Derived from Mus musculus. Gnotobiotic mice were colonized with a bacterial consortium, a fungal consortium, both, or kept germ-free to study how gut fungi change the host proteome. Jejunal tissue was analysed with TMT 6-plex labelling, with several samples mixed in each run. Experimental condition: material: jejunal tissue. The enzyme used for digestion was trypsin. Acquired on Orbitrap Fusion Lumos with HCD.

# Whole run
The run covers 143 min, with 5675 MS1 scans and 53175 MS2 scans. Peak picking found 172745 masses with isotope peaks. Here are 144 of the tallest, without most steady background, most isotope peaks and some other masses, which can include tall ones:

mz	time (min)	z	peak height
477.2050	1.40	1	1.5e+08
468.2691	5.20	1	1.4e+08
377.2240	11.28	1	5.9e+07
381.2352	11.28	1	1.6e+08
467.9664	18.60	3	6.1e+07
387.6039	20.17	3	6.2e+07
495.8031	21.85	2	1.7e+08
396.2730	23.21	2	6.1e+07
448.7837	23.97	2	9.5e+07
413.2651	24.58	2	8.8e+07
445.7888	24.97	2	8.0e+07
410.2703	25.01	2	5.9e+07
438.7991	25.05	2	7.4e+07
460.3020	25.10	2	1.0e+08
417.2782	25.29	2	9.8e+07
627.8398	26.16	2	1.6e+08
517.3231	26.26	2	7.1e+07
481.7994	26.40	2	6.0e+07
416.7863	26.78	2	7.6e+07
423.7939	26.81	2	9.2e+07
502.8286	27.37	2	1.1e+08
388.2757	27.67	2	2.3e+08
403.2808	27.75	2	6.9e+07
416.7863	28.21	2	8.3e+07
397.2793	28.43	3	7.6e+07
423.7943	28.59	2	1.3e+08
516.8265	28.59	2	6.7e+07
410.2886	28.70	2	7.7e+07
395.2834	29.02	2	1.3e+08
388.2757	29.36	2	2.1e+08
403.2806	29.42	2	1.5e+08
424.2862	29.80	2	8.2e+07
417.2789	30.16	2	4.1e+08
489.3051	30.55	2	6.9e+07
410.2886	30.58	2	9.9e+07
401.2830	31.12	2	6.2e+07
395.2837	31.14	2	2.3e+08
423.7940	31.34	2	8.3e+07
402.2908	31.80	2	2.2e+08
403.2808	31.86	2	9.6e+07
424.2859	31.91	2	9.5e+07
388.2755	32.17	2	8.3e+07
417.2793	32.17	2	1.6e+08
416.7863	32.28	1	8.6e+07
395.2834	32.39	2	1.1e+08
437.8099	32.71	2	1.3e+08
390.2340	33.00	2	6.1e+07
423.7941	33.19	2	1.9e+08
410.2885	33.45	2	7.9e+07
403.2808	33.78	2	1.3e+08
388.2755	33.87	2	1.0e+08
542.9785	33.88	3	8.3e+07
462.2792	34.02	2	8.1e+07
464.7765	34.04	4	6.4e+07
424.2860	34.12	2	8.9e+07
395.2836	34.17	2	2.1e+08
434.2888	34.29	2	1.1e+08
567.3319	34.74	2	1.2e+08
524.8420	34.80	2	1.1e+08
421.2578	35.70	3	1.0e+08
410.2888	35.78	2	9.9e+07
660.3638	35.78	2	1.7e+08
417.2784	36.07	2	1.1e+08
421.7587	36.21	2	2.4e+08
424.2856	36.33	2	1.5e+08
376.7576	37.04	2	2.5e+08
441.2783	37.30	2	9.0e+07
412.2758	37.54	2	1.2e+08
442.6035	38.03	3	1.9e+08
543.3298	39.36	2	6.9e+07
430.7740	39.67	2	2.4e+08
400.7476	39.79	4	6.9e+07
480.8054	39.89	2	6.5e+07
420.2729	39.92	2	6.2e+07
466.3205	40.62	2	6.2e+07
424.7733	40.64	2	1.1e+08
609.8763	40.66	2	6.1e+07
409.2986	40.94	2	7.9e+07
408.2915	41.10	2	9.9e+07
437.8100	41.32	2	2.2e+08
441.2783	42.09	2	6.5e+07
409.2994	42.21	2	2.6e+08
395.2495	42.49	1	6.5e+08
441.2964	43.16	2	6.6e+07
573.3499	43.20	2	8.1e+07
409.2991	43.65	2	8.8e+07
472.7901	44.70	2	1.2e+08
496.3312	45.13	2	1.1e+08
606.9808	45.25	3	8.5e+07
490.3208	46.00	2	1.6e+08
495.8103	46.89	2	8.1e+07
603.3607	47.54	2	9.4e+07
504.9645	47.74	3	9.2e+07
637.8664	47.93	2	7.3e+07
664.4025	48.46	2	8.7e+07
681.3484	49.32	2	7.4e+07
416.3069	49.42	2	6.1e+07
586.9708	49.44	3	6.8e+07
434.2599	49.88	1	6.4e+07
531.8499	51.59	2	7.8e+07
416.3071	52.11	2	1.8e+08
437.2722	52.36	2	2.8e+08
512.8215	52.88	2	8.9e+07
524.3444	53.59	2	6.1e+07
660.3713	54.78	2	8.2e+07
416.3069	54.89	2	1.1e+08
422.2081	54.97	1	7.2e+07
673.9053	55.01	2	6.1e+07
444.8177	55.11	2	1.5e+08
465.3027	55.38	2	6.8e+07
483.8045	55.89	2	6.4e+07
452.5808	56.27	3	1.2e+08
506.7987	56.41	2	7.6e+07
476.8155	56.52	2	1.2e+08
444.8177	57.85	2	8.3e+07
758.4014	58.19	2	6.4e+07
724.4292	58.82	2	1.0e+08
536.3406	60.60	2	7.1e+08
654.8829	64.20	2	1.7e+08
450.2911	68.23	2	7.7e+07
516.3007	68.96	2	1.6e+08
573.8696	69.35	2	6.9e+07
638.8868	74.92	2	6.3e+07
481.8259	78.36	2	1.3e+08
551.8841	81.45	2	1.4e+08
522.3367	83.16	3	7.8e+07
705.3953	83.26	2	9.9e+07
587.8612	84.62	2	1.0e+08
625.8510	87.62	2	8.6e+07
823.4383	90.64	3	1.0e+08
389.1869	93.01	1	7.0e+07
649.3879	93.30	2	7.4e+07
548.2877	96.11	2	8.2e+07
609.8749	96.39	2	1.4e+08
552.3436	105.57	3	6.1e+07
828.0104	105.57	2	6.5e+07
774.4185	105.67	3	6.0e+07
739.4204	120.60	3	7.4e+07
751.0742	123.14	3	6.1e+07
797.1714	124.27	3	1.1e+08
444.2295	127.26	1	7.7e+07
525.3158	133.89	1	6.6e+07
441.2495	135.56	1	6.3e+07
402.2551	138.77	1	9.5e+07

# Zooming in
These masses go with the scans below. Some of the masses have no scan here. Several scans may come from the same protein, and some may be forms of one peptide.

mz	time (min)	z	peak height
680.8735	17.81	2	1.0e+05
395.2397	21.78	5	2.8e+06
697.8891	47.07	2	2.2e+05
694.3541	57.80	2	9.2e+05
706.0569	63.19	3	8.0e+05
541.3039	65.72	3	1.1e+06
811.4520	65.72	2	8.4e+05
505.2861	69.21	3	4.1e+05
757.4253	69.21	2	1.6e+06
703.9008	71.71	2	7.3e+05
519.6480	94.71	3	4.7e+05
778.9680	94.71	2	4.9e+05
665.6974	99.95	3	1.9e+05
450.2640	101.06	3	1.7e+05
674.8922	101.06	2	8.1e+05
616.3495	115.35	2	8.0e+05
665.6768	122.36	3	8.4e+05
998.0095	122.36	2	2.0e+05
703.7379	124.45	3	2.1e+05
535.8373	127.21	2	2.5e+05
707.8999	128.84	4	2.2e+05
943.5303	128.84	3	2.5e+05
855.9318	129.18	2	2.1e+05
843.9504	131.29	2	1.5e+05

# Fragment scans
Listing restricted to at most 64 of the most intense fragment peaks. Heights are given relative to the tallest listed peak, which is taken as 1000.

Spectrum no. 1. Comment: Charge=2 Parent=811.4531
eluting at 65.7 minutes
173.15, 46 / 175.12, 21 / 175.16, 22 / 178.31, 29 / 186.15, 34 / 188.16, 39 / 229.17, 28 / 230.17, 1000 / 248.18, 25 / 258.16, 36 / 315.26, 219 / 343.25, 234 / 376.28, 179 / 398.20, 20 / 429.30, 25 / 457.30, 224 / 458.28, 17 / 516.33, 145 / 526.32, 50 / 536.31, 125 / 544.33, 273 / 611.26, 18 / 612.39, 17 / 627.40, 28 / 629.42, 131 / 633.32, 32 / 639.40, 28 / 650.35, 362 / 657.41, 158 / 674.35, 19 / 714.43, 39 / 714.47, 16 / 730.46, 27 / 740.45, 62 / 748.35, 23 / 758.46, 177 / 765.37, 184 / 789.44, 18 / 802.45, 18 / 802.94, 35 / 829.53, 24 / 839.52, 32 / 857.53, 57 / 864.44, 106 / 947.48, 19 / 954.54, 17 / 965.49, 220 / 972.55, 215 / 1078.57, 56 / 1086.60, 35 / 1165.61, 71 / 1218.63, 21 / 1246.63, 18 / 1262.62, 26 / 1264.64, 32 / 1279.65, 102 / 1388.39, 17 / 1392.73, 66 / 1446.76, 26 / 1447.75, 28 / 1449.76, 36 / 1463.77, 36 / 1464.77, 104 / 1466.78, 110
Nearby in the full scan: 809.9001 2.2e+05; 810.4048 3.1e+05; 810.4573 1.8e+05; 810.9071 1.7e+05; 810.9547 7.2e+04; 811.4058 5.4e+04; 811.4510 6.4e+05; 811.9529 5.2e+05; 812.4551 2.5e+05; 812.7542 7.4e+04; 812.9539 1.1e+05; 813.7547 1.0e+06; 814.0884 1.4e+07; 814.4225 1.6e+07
First choice: [TMT6plex]-INSITVDNC[Carbamidomethyl]K[TMT6plex] [99%]
Peak labels: y1 +K[TMT6plex] = 376.28, y2 +C[Carbamidomethyl] = 536.31, y3 +N = 650.35, y4 +D = 765.37, y5 +V = 864.44, y6 +T = 965.49, y7 +I = 1078.57, y8 +S = 1165.61, y9 +N = 1279.65, b1 +[TMT6plex]-I = 343.25, b2 +N = 457.30, b3 +S = 544.33, b4 +I = 657.41, b5 +T = 758.46, b6 +V = 857.53, b7 +D = 972.55, b8 +N = 1086.60, b9 +C[Carbamidomethyl] = 1246.63, y3-NH3 = 633.32, y4-NH3 = 748.35, y6-H2O = 947.48, y9-NH3 = 1262.62, b3-H2O = 526.32, b4-H2O = 639.40, b5-H2O = 740.45, b6-H2O = 839.52, b7-H2O = 954.54, a1 = 315.26, a2 = 429.30, a3 = 516.33, a4 = 629.42, a5 = 730.46, a6 = 829.53, a9 = 1218.63, precursor-H2O++ = 802.45, precursor-NH3++ = 802.94, whole tag = 230.17

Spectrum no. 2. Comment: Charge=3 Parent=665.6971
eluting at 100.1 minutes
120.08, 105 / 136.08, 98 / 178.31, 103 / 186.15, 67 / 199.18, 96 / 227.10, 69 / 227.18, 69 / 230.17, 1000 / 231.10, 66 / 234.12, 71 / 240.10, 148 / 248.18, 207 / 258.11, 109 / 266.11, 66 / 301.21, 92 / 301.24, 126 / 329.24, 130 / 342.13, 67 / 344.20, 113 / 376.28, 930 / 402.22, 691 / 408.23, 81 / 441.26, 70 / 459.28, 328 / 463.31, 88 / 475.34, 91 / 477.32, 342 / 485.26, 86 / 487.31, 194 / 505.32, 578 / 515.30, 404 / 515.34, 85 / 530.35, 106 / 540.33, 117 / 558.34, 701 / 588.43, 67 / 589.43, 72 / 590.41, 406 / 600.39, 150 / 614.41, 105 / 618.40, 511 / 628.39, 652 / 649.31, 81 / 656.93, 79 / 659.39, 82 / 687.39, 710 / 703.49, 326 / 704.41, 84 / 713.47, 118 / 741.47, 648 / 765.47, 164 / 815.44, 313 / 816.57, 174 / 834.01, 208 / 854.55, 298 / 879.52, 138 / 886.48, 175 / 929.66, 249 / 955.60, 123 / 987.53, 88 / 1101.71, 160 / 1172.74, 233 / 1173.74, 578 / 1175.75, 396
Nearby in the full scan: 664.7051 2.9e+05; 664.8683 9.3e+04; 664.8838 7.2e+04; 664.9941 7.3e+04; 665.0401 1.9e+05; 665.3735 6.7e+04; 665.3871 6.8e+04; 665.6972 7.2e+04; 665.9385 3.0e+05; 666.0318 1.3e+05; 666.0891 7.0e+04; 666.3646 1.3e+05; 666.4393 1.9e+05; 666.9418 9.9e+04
First choice: [TMT6plex]-AASVEQATENFLEK[TMT6plex] [99%]
Peak labels: y1 +K[TMT6plex] = 376.28, y2 +E = 505.32, y3 +L = 618.40, y4 +F = 765.47, y5 +N = 879.52, b1 +[TMT6plex]-A = 301.21, b3 +AS = 459.28, b4 +V = 558.34, b5 +E = 687.39, b6 +Q = 815.44, b7 +A = 886.48, b8 +T = 987.53, y2-H2O = 487.31, y3-H2O = 600.39, b3-H2O = 441.26, b4-H2O = 540.33, a4 = 530.35, a5 = 659.39, immonium F = 120.08, whole tag = 230.17

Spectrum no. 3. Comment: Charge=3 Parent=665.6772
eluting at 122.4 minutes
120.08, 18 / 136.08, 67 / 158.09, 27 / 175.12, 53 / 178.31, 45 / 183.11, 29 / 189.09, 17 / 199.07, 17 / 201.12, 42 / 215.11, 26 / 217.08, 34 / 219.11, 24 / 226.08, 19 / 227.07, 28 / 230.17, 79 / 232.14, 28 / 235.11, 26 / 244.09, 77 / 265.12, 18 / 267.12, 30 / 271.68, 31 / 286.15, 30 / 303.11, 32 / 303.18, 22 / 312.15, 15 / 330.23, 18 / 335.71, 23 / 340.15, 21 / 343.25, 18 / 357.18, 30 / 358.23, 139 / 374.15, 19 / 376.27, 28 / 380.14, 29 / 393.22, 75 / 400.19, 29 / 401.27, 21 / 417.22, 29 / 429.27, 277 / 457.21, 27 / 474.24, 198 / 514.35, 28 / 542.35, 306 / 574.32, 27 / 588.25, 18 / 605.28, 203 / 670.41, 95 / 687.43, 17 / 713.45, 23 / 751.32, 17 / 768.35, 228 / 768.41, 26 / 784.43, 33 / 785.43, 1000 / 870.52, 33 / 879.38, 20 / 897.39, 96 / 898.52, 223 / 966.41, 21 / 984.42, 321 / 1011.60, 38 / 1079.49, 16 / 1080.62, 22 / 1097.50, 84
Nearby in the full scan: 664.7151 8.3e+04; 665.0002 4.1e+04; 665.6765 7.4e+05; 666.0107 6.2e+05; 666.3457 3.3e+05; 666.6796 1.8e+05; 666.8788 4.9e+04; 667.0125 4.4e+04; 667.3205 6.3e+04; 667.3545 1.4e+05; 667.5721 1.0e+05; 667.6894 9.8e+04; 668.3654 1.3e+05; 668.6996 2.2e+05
First choice: [TMT6plex]-QALQDLLSEYMGNAGR [99%]
Peak labels: y1 +R = 175.12, y2 +G = 232.14, y3 +A = 303.18, y4 +N = 417.22, y5 +G = 474.24, y6 +M = 605.28, y7 +Y = 768.35, y8 +E = 897.39, y9 +S = 984.42, y10 +L = 1097.50, b1 +[TMT6plex]-Q = 358.23, b2 +A = 429.27, b3 +L = 542.35, b4 +Q = 670.41, b5 +D = 785.43, b6 +L = 898.52, b7 +L = 1011.60, y1-NH3 = 158.09, y2-NH3 = 215.11, y3-NH3 = 286.15, y4-NH3 = 400.19, y5-NH3 = 457.21, y6-NH3 = 588.25, y7-NH3 = 751.32, y8-H2O = 879.38, y9-H2O = 966.41, y10-H2O = 1079.49, b5-NH3 = 768.41, b8-H2O = 1080.62, a1 = 330.23, a2 = 401.27, a3 = 514.35, a6 = 870.52, int(LS-H2O) = 183.11, int(SE-CO) = 189.09, int(SE-H2O) = 199.07, int(LS) = 201.12, int(SE) = 217.08, int(QD) = 244.09, int(MGN) = 303.11, int(LQD) = 357.18, int(MGNA) = 374.15, int(SEY) = 380.14, immonium Y = 136.08, whole tag = 230.17

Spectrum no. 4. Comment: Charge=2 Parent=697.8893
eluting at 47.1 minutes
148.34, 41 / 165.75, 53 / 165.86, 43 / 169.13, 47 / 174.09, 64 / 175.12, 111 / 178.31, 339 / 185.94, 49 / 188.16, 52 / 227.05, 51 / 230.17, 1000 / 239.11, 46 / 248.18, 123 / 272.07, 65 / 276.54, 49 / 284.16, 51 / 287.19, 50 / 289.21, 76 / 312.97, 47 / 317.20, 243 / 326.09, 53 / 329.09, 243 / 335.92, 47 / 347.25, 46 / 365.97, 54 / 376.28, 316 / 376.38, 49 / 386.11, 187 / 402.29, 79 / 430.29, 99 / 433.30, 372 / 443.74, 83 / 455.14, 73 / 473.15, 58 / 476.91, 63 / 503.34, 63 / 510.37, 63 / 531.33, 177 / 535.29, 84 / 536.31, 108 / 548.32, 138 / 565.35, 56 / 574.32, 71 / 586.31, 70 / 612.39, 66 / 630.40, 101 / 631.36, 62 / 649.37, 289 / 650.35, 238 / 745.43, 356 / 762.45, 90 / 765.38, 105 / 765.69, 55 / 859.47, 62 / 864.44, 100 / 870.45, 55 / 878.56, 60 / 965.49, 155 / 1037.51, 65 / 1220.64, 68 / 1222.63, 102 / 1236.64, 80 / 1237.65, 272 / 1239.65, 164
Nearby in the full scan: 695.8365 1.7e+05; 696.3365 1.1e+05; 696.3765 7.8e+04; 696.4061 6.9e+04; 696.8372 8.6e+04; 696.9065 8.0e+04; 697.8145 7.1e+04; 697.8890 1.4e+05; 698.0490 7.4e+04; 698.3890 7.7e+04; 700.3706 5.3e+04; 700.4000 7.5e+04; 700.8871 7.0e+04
Relative to scan 1, this peptide measures about 227.13 Da lighter. The peaks in common include scan 1's y1, y2, y3, y4, y5 and y6. Moved by the same mass: that scan's b3 to 317.20 (b1 here), b4 to 430.29 (b2 here), b5 to 531.33 (b3 here), b6 to 630.40 (b4 here), b7 to 745.43 (b5 here).
First choice: [TMT6plex]-SITVDNC[Carbamidomethyl]K[TMT6plex] [99%]
Peak labels: y1 +K[TMT6plex] = 376.28, y2 +C[Carbamidomethyl] = 536.31, y3 +N = 650.35, y4 +D = 765.38, y5 +V = 864.44, y6 +T = 965.49, b1 +[TMT6plex]-S = 317.20, b2 +I = 430.29, b3 +T = 531.33, b4 +V = 630.40, b5 +D = 745.43, b6 +N = 859.47, b4-H2O = 612.39, a1 = 289.21, a2 = 402.29, a3 = 503.34, whole tag = 230.17

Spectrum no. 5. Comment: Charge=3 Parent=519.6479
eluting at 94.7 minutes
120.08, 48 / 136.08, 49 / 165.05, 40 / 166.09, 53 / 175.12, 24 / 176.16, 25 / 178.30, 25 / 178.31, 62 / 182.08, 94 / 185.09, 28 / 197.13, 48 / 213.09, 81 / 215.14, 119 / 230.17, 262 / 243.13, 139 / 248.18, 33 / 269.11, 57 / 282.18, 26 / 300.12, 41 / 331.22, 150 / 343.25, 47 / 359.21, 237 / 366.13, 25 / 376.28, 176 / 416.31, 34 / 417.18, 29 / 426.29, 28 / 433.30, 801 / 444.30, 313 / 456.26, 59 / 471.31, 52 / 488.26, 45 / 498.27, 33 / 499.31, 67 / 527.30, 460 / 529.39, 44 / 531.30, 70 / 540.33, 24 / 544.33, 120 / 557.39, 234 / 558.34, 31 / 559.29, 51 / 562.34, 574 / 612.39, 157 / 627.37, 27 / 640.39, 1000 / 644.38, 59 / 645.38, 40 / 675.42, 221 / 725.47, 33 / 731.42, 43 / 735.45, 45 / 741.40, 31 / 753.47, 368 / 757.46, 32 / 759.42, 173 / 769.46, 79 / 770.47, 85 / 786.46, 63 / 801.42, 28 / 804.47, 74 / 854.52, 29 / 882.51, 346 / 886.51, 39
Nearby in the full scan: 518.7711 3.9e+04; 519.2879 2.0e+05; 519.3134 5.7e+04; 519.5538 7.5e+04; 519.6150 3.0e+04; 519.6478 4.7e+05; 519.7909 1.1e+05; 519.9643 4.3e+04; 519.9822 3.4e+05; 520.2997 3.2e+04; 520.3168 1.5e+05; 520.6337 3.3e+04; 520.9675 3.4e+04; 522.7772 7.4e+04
First choice: [TMT6plex]-EPALLELEGK[TMT6plex] [99%]
Peak labels: y1 +K[TMT6plex] = 376.28, y2 +G = 433.30, y3 +E = 562.34, y4 +L = 675.42, y5 +E = 804.47, b1 +[TMT6plex]-E = 359.21, b2 +P = 456.26, b3 +A = 527.30, b4 +L = 640.39, b5 +L = 753.47, b6 +E = 882.51, y3-H2O = 544.33, y5-H2O = 786.46, a1 = 331.22, a3 = 499.31, a4 = 612.39, a5 = 725.47, a6 = 854.52, int(LE-CO) = 215.14, int(LE) = 243.13, int(PAL) = 282.18, whole tag = 230.17

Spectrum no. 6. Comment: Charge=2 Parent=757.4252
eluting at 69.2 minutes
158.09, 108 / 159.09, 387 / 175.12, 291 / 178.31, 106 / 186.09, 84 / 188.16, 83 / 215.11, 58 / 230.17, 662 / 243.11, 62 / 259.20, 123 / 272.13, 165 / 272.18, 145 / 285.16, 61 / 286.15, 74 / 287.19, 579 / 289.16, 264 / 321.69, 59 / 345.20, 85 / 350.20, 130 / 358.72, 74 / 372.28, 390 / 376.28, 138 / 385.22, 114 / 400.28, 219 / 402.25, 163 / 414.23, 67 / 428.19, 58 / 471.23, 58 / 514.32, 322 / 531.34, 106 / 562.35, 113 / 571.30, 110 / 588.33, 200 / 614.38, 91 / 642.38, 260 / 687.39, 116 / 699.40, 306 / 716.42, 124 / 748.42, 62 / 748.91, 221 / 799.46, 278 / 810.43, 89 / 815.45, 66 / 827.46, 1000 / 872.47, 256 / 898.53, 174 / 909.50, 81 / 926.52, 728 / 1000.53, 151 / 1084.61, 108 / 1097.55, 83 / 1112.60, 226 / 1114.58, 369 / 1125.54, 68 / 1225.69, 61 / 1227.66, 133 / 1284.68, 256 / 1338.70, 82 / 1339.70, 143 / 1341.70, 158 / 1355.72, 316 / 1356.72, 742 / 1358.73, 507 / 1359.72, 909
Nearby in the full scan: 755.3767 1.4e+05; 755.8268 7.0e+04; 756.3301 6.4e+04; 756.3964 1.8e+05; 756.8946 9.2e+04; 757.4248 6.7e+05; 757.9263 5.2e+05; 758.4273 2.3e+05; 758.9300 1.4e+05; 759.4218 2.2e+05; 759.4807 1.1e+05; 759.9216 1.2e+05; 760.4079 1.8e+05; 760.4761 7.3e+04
First choice: [TMT6plex]-GINQGQVWIGGR [99%]
Peak labels: y1 +R = 175.12, y3 +GG = 289.16, y4 +I = 402.25, y5 +W = 588.33, y6 +V = 687.39, y7 +Q = 815.45, y8 +G = 872.47, y9 +Q = 1000.53, y10 +N = 1114.58, y11 +I = 1227.66, b1 +[TMT6plex]-G = 287.19, b2 +I = 400.28, b3 +N = 514.32, b4 +Q = 642.38, b5 +G = 699.40, b6 +Q = 827.46, b7 +V = 926.52, b8 +W = 1112.60, b9 +I = 1225.69, y1-NH3 = 158.09, y2-NH3 = 215.11, y3-NH3 = 272.13, y4-NH3 = 385.22, y5-NH3 = 571.30, y10-NH3 = 1097.55, b6-NH3 = 810.43, b7-NH3 = 909.50, a1 = 259.20, a2 = 372.28, a4 = 614.38, a6 = 799.46, a7 = 898.53, a8 = 1084.61, precursor-H2O++ = 748.42, precursor-NH3++ = 748.91, int(QG) = 186.09, int(NQ) = 243.11, int(GQV) = 285.16, int(VW) = 286.15, int(NQGQ) = 428.19, int(GQVW) = 471.23, immonium W = 159.09, whole tag = 230.17

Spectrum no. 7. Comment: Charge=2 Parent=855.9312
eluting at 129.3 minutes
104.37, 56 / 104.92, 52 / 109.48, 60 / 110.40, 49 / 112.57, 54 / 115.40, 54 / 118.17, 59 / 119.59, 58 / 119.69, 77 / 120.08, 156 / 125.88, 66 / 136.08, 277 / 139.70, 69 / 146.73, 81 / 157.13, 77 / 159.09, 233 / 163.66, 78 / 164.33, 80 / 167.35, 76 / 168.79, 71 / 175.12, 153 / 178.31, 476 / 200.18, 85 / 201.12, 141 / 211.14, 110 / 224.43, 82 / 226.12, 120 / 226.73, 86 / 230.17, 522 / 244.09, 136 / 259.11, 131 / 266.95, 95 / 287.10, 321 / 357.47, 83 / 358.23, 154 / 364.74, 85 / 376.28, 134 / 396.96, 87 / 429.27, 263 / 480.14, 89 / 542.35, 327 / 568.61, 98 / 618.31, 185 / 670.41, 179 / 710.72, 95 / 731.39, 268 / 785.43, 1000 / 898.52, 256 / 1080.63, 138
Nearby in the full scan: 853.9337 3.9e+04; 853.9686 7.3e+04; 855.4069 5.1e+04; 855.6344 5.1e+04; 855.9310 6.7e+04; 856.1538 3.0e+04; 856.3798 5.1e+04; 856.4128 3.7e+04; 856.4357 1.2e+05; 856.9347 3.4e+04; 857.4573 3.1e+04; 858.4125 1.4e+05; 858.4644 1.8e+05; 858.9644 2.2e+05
Relative to scan 3, this peptide measures about 284.16 Da lighter. Shared peaks include scan 3's b1, b2, b3, b4, b5 and b6.
First choice: [TMT6plex]-QALQDLLSEYMGN [99%]
Peak labels: b1 +[TMT6plex]-Q = 358.23, b2 +A = 429.27, b3 +L = 542.35, b4 +Q = 670.41, b5 +D = 785.43, b6 +L = 898.52, b8-H2O = 1080.63, immonium Y = 136.08, whole tag = 230.17

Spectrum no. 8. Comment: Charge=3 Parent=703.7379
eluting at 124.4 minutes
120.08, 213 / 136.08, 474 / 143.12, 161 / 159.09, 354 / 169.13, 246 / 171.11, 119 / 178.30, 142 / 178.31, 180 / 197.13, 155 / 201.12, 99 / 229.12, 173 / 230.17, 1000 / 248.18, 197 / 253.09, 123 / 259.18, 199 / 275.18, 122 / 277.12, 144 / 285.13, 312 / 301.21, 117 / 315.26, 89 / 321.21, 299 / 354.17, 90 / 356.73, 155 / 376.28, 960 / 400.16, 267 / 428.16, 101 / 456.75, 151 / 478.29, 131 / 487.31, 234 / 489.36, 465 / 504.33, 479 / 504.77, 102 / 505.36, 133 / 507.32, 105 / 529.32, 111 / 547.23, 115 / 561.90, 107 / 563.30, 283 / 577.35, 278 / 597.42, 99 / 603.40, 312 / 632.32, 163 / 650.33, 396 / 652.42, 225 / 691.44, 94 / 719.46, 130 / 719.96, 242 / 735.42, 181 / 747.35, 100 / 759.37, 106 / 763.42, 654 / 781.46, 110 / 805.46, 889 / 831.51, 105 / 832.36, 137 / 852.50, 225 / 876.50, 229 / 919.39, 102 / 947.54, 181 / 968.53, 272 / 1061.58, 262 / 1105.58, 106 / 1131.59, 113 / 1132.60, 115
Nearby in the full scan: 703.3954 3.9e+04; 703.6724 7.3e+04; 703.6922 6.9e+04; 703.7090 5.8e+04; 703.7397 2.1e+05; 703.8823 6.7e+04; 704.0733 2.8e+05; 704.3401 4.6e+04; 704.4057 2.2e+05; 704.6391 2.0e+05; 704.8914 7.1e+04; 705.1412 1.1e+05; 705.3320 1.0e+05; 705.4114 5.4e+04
First choice: [TMT6plex]-AFDSLLANPVAEYLK[TMT6plex] [99%]
Peak labels: y1 +K[TMT6plex] = 376.28, y2 +L = 489.36, y3 +Y = 652.42, y4 +E = 781.46, y5 +A = 852.50, b1 +[TMT6plex]-A = 301.21, b3 +FD = 563.30, b4 +S = 650.33, b5 +L = 763.42, b6 +L = 876.50, b7 +A = 947.54, b8 +N = 1061.58, b4-H2O = 632.32, a5 = 735.42, immonium F = 120.08, immonium Y = 136.08, whole tag = 230.17

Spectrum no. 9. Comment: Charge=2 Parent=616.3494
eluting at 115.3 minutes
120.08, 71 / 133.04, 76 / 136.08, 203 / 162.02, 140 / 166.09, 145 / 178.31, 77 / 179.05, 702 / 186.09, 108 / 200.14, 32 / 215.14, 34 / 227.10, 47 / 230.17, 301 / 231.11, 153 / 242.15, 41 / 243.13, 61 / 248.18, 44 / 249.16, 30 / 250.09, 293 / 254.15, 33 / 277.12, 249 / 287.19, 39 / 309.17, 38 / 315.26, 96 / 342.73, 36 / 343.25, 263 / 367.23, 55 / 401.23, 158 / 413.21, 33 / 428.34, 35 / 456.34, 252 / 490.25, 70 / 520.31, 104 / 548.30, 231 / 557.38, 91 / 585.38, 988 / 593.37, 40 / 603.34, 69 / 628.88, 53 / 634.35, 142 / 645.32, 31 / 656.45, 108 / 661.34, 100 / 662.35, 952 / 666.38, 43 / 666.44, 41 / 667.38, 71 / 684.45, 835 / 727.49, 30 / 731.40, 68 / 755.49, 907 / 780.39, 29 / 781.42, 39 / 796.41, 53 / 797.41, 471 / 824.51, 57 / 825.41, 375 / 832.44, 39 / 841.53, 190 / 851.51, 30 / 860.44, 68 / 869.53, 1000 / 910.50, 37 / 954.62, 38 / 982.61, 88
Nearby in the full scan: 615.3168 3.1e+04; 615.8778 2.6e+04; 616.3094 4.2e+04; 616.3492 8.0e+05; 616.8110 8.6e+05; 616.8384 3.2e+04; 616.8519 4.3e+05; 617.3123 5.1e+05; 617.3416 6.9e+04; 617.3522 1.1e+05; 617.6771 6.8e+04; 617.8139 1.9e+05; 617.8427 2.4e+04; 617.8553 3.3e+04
First choice: [TMT6plex]-LIEVANLAC[Carbamidomethyl] [99%]
Peak labels: y1 +C[Carbamidomethyl] = 179.05, y2 +A = 250.09, b1 +[TMT6plex]-L = 343.25, b2 +I = 456.34, b3 +E = 585.38, b4 +V = 684.45, b5 +A = 755.49, b6 +N = 869.53, b7 +L = 982.61, b4-H2O = 666.44, b6-H2O = 851.51, a1 = 315.26, a2 = 428.34, a3 = 557.38, a4 = 656.45, a5 = 727.49, a6 = 841.53, a7 = 954.62, int(AN) = 186.09, int(IE-CO) = 215.14, int(IE) = 243.13, immonium C(cam) = 133.04, whole tag = 230.17

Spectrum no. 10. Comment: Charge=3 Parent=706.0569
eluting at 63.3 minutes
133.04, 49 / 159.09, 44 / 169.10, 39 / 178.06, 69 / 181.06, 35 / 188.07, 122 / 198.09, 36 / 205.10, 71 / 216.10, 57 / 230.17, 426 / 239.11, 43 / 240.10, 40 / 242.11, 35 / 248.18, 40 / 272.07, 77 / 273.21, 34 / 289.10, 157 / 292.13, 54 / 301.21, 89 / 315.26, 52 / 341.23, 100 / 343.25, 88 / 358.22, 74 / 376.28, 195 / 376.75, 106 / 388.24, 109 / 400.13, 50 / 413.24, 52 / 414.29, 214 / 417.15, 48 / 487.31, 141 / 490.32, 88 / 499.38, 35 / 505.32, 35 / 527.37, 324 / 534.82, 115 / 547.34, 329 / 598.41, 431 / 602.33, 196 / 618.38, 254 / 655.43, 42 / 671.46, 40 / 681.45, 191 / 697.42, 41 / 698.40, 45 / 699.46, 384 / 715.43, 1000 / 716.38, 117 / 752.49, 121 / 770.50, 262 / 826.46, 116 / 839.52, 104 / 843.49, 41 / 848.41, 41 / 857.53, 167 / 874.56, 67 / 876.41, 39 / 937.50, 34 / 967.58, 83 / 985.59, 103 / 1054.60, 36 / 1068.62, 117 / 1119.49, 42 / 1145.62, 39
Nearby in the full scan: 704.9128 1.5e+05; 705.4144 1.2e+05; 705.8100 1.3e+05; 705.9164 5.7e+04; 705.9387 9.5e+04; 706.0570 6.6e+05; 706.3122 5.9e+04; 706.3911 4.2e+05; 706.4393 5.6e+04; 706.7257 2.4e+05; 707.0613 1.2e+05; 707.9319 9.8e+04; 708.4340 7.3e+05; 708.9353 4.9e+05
First choice: [TMT6plex]-ALLATASQC[Carbamidomethyl]QQPAGNK[TMT6plex] [99%]
Peak labels: y1 +K[TMT6plex] = 376.28, y2 +N = 490.32, y3 +G = 547.34, y4 +A = 618.38, y5 +P = 715.43, y5++ = 358.22, y6 +Q = 843.49, b1 +[TMT6plex]-A = 301.21, b2 +L = 414.29, b3 +L = 527.37, b4 +A = 598.41, b5 +T = 699.46, b6 +A = 770.50, b7 +S = 857.53, b8 +Q = 985.59, b9 +C[Carbamidomethyl] = 1145.62, y5-NH3 = 698.40, y6-NH3 = 826.46, b5-H2O = 681.45, b6-H2O = 752.49, b7-H2O = 839.52, b8-H2O = 967.58, a1 = 273.21, a3 = 499.38, a5 = 671.46, int(PA) = 169.10, int(SQ-H2O) = 198.09, int(SQ) = 216.10, int(QC[Carbamidomethyl]) = 289.10, int(QC[Carbamidomethyl]Q) = 417.15, immonium C(cam) = 133.04, whole tag = 230.17

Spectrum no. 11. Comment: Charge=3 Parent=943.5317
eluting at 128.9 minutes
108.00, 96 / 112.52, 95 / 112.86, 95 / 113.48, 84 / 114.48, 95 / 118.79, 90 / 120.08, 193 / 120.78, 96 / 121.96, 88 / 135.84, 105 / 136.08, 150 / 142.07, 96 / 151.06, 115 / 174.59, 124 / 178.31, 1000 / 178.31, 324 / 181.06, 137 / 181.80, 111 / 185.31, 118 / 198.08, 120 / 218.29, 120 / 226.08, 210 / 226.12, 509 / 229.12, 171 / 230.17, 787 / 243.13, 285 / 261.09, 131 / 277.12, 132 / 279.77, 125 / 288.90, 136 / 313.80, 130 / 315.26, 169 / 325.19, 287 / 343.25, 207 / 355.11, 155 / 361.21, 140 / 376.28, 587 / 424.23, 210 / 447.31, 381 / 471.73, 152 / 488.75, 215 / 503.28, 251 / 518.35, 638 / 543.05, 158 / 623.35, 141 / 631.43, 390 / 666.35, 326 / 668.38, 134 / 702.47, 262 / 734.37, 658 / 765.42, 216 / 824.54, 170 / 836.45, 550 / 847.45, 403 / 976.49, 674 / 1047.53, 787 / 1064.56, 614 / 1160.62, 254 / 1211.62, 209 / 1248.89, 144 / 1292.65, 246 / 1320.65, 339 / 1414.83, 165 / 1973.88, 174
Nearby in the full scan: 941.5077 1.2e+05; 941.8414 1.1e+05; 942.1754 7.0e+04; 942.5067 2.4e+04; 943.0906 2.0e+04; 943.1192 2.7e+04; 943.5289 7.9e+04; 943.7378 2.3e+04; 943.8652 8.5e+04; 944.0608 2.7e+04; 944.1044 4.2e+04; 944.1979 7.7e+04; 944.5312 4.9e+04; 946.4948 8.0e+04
First choice: [TMT6plex]-MSASQLEALC[Carbamidomethyl]PQVINAALALAAK[TMT6plex] [99%]
Peak labels: y1 +K[TMT6plex] = 376.28, y2 +A = 447.31, y3 +A = 518.35, y4 +L = 631.43, y5 +A = 702.47, b1 +[TMT6plex]-M = 361.21, b5 = 734.37, b6 +L = 847.45, b7 +E = 976.49, b8 +A = 1047.53, b9 +L = 1160.62, b10 +C[Carbamidomethyl] = 1320.65, a10 = 1292.65, int(PQV) = 325.19, int(PQVINA) = 623.35, whole tag = 230.17

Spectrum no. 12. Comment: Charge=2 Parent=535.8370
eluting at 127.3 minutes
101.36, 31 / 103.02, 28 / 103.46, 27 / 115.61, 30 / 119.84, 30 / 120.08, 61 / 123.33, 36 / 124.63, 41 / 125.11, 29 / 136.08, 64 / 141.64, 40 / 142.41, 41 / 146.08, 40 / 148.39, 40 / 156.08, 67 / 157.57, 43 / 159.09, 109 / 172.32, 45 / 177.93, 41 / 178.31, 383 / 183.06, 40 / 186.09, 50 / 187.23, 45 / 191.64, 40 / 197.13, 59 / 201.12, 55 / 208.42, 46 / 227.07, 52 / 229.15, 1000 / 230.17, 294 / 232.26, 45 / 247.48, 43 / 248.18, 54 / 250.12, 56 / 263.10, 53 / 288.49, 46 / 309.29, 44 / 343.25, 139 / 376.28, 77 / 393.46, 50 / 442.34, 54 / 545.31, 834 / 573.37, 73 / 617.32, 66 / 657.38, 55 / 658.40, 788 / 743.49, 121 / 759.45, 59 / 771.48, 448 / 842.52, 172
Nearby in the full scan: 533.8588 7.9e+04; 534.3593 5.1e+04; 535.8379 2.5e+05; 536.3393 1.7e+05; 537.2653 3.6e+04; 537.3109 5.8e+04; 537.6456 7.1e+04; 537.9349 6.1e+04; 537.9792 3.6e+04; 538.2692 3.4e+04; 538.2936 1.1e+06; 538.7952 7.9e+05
First choice: [TMT6plex]-LSDLLAPI [95%]
Peak labels: y2 +PI = 229.15, b1 +[TMT6plex]-L = 343.25, b3 +SD = 545.31, b4 +L = 658.40, b5 +L = 771.48, b6 +A = 842.52, a5 = 743.49, whole tag = 230.17

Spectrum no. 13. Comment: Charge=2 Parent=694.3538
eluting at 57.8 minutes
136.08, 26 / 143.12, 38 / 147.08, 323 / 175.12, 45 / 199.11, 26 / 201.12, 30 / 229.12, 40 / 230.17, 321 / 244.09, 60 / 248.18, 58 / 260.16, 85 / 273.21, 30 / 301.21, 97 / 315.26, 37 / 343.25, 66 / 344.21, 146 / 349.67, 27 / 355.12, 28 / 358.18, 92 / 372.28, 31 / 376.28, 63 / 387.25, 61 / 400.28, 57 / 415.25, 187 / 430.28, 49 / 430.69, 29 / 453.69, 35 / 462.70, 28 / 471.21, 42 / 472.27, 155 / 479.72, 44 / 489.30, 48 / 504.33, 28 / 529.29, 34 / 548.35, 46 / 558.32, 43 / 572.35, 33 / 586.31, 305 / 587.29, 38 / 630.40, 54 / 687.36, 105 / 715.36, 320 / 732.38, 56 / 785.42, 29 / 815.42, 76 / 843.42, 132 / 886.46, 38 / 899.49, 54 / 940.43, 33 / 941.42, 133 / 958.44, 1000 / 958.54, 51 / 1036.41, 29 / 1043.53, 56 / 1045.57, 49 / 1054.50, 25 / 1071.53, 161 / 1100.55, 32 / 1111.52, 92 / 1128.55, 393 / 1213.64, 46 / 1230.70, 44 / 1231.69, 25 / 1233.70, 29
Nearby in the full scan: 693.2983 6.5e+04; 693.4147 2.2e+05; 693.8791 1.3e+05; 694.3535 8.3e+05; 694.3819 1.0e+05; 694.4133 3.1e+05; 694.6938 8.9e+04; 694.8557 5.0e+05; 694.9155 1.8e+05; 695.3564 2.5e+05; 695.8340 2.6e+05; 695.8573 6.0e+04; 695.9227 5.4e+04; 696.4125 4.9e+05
First choice: [TMT6plex]-NAGNEQDLGIQ [99%]
Peak labels: y1 +Q = 147.08, y2 +I = 260.16, b1 +[TMT6plex]-N = 344.21, b2 +A = 415.25, b3 +G = 472.27, b4 +N = 586.31, b5 +E = 715.36, b6 +Q = 843.42, b7 +D = 958.44, b8 +L = 1071.53, b9 +G = 1128.55, b7-H2O = 940.43, b7-NH3 = 941.42, b8-NH3 = 1054.50, b9-NH3 = 1111.52, a2 = 387.25, a4 = 558.32, a5 = 687.36, a6 = 815.42, a8 = 1043.53, a9 = 1100.55, int(DL-CO) = 201.12, int(DL) = 229.12, int(NE) = 244.09, whole tag = 230.17

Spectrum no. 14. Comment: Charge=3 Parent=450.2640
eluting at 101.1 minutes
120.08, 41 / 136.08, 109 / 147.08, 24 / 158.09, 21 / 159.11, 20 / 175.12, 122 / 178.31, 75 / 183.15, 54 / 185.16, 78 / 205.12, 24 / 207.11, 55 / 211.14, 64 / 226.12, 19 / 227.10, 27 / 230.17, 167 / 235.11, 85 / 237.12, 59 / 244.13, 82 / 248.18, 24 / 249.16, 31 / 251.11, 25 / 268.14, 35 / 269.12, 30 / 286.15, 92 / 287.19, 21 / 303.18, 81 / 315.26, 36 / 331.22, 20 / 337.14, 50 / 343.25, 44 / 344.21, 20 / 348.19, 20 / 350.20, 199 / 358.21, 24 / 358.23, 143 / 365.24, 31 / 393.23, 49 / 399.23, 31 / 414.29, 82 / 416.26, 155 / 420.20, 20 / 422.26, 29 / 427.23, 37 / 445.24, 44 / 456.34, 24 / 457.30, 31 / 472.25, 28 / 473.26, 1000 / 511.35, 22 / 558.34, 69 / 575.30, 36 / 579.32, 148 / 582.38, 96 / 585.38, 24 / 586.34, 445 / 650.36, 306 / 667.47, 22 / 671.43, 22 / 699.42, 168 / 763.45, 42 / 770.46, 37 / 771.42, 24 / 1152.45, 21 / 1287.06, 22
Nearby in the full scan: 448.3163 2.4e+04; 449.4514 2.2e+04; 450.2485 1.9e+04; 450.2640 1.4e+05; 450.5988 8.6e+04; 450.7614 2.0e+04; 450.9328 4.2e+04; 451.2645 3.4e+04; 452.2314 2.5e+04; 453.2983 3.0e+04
First choice: [TMT6plex]-QDLLAYLQR [99%]
Peak labels: y1 +R = 175.12, y2 +Q = 303.18, y3 +L = 416.26, y4 +Y = 579.32, y5 +A = 650.36, y6 +L = 763.45, b1 +[TMT6plex]-Q = 358.23, b2 +D = 473.26, b3 +L = 586.34, b4 +L = 699.42, b5 +A = 770.46, y1-NH3 = 158.09, y2-NH3 = 286.15, y3-NH3 = 399.23, a3 = 558.34, a4 = 671.43, int(AY-CO) = 207.11, int(AY) = 235.11, int(LAY) = 348.19, immonium Y = 136.08, whole tag = 230.17

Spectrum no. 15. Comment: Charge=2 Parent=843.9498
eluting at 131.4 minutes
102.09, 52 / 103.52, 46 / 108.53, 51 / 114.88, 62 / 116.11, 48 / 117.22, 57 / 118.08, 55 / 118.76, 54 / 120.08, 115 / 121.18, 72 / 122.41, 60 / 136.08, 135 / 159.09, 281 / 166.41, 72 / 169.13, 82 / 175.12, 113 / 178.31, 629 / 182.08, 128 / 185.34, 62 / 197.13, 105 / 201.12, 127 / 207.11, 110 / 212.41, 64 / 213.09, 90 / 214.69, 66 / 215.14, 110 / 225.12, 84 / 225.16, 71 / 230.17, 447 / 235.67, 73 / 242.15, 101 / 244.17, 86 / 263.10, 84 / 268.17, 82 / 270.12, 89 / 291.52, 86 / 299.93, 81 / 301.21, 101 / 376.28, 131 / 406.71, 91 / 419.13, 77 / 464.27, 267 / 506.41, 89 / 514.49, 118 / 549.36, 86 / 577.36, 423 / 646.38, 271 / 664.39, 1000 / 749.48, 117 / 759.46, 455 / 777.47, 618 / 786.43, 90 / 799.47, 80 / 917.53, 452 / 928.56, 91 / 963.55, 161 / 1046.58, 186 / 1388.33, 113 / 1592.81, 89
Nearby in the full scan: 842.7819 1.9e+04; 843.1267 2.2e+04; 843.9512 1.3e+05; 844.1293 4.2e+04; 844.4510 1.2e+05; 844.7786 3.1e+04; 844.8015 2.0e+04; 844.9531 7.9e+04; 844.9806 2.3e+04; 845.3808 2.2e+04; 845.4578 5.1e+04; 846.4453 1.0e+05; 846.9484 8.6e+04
First choice: [TMT6plex]-AYLSIWTELQAY [99%]
Peak labels: y1 +Y = 182.08, b1 +[TMT6plex]-A = 301.21, b2 +Y = 464.27, b3 +L = 577.36, b4 +S = 664.39, b5 +I = 777.47, b6 +W = 963.55, b4-H2O = 646.38, b5-H2O = 759.46, b7-H2O = 1046.58, a3 = 549.36, a5 = 749.48, int(LS) = 201.12, int(LQ) = 242.15, immonium Y = 136.08, immonium W = 159.09, whole tag = 230.17

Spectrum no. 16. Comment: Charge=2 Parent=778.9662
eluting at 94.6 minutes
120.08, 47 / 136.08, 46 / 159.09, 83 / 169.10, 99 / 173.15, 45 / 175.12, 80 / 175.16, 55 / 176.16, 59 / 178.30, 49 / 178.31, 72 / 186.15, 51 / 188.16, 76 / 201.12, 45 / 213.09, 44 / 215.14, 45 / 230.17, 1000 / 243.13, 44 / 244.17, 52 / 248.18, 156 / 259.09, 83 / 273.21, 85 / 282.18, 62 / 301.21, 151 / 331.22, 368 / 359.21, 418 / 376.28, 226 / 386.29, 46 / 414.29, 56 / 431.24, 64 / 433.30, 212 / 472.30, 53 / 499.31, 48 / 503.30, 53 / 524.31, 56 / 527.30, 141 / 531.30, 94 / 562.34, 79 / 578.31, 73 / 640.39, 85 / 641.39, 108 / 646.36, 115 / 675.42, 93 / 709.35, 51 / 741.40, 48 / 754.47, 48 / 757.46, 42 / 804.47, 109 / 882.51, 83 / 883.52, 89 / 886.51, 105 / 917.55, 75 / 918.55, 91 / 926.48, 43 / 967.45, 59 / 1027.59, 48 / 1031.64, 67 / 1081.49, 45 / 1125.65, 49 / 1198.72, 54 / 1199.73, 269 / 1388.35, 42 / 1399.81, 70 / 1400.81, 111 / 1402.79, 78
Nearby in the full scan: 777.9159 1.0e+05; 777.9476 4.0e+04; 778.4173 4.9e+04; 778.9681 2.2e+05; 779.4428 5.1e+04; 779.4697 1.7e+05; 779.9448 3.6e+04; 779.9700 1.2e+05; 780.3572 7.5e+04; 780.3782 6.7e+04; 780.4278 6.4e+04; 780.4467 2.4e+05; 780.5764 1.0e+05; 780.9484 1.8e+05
The same neutral mass as scan 5, in a different charge state and at about the same time. Shared peaks include scan 5's b3, b4, b6, y1, y2, y3, y4 and y5.
First choice: [TMT6plex]-EPALLELEGK[TMT6plex] [99%]
Peak labels: y1 +K[TMT6plex] = 376.28, y2 +G = 433.30, y3 +E = 562.34, y4 +L = 675.42, y5 +E = 804.47, y6 +L = 917.55, y9 +PAL = 1198.72, b1 +[TMT6plex]-E = 359.21, b3 +PA = 527.30, b4 +L = 640.39, b6 +LE = 882.51, a1 = 331.22, a3 = 499.31, int(PAL) = 282.18, int(PALLE) = 524.31, whole tag = 230.17, b6 iso1 = 883.52

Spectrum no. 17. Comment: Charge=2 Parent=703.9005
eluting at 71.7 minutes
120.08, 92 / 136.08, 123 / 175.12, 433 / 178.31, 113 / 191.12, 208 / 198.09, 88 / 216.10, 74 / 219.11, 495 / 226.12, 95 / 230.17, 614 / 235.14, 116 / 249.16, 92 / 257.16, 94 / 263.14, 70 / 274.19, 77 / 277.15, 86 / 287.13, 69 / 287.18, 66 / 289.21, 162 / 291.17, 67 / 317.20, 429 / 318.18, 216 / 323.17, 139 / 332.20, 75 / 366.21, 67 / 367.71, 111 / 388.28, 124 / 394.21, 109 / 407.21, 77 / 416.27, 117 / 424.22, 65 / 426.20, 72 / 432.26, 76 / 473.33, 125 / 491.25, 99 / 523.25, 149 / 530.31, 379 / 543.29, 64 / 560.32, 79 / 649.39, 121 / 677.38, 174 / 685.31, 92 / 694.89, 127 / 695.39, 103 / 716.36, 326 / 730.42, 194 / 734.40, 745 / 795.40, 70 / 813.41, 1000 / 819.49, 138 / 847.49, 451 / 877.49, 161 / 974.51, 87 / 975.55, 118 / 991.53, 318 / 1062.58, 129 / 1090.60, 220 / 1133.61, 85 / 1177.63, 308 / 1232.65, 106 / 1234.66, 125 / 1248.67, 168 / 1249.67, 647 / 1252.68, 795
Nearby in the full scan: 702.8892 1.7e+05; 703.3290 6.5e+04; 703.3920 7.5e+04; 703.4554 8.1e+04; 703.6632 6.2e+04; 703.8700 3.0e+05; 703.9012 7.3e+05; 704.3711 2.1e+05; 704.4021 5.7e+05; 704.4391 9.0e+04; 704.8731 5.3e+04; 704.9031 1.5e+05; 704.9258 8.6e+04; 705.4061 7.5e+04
First choice: [TMT6plex]-SVNFGIQSAVR [99%]
Peak labels: y1 +R = 175.12, y2 +V = 274.19, y4 +SA = 432.26, y5 +Q = 560.32, y7 +GI = 730.42, y8 +F = 877.49, y9 +N = 991.53, y10 +V = 1090.60, b1 +[TMT6plex]-S = 317.20, b2 +V = 416.27, b3 +N = 530.31, b4 +F = 677.38, b5 +G = 734.40, b6 +I = 847.49, b7 +Q = 975.55, b8 +S = 1062.58, b9 +A = 1133.61, y2-NH3 = 257.16, y5-NH3 = 543.29, y9-NH3 = 974.51, a1 = 289.21, a2 = 388.28, a4 = 649.39, a6 = 819.49, precursor-H2O++ = 694.89, precursor-NH3++ = 695.39, int(QSA) = 287.13, int(FGI) = 318.18, immonium F = 120.08, whole tag = 230.17

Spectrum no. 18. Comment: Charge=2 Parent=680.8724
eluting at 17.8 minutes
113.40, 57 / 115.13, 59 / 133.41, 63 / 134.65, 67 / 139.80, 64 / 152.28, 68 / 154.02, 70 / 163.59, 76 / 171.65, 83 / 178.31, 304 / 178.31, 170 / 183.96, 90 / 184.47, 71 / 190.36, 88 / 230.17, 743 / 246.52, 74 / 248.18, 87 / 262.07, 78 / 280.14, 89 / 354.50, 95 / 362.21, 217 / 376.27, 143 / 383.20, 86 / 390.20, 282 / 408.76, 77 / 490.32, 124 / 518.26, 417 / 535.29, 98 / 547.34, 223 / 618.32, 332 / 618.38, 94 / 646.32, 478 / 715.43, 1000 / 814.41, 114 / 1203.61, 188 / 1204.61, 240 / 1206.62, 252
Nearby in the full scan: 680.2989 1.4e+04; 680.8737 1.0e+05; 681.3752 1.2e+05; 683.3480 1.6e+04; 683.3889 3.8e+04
Compared with scan 10, the neutral mass is about 755.42 Da lighter. Shared peaks include scan 10's y1, y2, y3, y4 and y5. Shifted by that mass: that scan's b9 to 390.20 (b1 here).
First choice: [TMT6plex]-C[Carbamidomethyl]QQPAGNK[TMT6plex] [99%]
Peak labels: y1 +K[TMT6plex] = 376.27, y2 +N = 490.32, y3 +G = 547.34, y4 +A = 618.38, y5 +P = 715.43, b1 +[TMT6plex]-C[Carbamidomethyl] = 390.20, b2 +Q = 518.26, b3 +Q = 646.32, b5 +PA = 814.41, a1 = 362.21, a3 = 618.32, whole tag = 230.17

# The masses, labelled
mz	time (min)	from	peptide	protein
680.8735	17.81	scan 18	[TMT6plex]-C[Carbamidomethyl]QQPAGNK[TMT6plex]	Cap1
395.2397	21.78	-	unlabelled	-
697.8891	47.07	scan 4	[TMT6plex]-SITVDNC[Carbamidomethyl]K[TMT6plex]	Cap1 (or a close relative)
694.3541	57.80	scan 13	[TMT6plex]-NAGNEQDLGIQ	Ctnna1
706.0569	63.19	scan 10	[TMT6plex]-ALLATASQC[Carbamidomethyl]QQPAGNK[TMT6plex]	Cap1
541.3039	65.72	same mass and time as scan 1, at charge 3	[TMT6plex]-INSITVDNC[Carbamidomethyl]K[TMT6plex]	Cap1
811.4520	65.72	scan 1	[TMT6plex]-INSITVDNC[Carbamidomethyl]K[TMT6plex]	Cap1
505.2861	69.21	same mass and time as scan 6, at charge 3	[TMT6plex]-GINQGQVWIGGR	Prg2
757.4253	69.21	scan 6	[TMT6plex]-GINQGQVWIGGR	Prg2
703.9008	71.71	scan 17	[TMT6plex]-SVNFGIQSAVR	Prg2
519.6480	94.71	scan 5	[TMT6plex]-EPALLELEGK[TMT6plex]	Cap1
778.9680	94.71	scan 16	[TMT6plex]-EPALLELEGK[TMT6plex]	Cap1
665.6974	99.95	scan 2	[TMT6plex]-AASVEQATENFLEK[TMT6plex]	Ctnna1
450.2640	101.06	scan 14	[TMT6plex]-QDLLAYLQR	Ctnna1 (or a close relative)
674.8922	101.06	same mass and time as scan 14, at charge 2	[TMT6plex]-QDLLAYLQR	Ctnna1 (or a close relative)
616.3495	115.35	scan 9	[TMT6plex]-LIEVANLAC[Carbamidomethyl]	Ctnna1
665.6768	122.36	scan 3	[TMT6plex]-QALQDLLSEYMGNAGR	Ctnna1
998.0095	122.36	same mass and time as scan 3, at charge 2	[TMT6plex]-QALQDLLSEYMGNAGR	Ctnna1
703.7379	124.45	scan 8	[TMT6plex]-AFDSLLANPVAEYLK[TMT6plex]	Cap1
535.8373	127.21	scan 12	[TMT6plex]-LSDLLAPI	Cap1
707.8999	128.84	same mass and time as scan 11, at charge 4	[TMT6plex]-MSASQLEALC[Carbamidomethyl]PQVINAALALAAK[TMT6plex]	Ctnna1
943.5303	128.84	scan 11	[TMT6plex]-MSASQLEALC[Carbamidomethyl]PQVINAALALAAK[TMT6plex]	Ctnna1
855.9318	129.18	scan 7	[TMT6plex]-QALQDLLSEYMGN	Ctnna1
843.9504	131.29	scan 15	[TMT6plex]-AYLSIWTELQAY	Cap1

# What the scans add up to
- Scans 1, 4, 5, 8, 10, 12, 15, 16 and 18: 8 peptides of Adenylyl cyclase-associated protein 1 (Cap1, P40124). These scans cover residues 45-59, 84-107, 184-195, 317-326 and 366-375 of its 474 residues. 1 of the peptides could also come from a close relative.
- Scans 2, 3, 7, 9, 11, 13 and 14: 7 peptides of Catenin alpha-1 (Ctnna1, P26231). These scans cover residues 62-75, 166-176, 342-357, 430-438, 452-474 and 774-782 of its 906 residues. 1 of the peptides could also come from a close relative.
- Scans 6 and 17: 2 peptides of Bone marrow proteoglycan (Prg2, Q61878). These scans cover residues 141-163 of its 223 residues.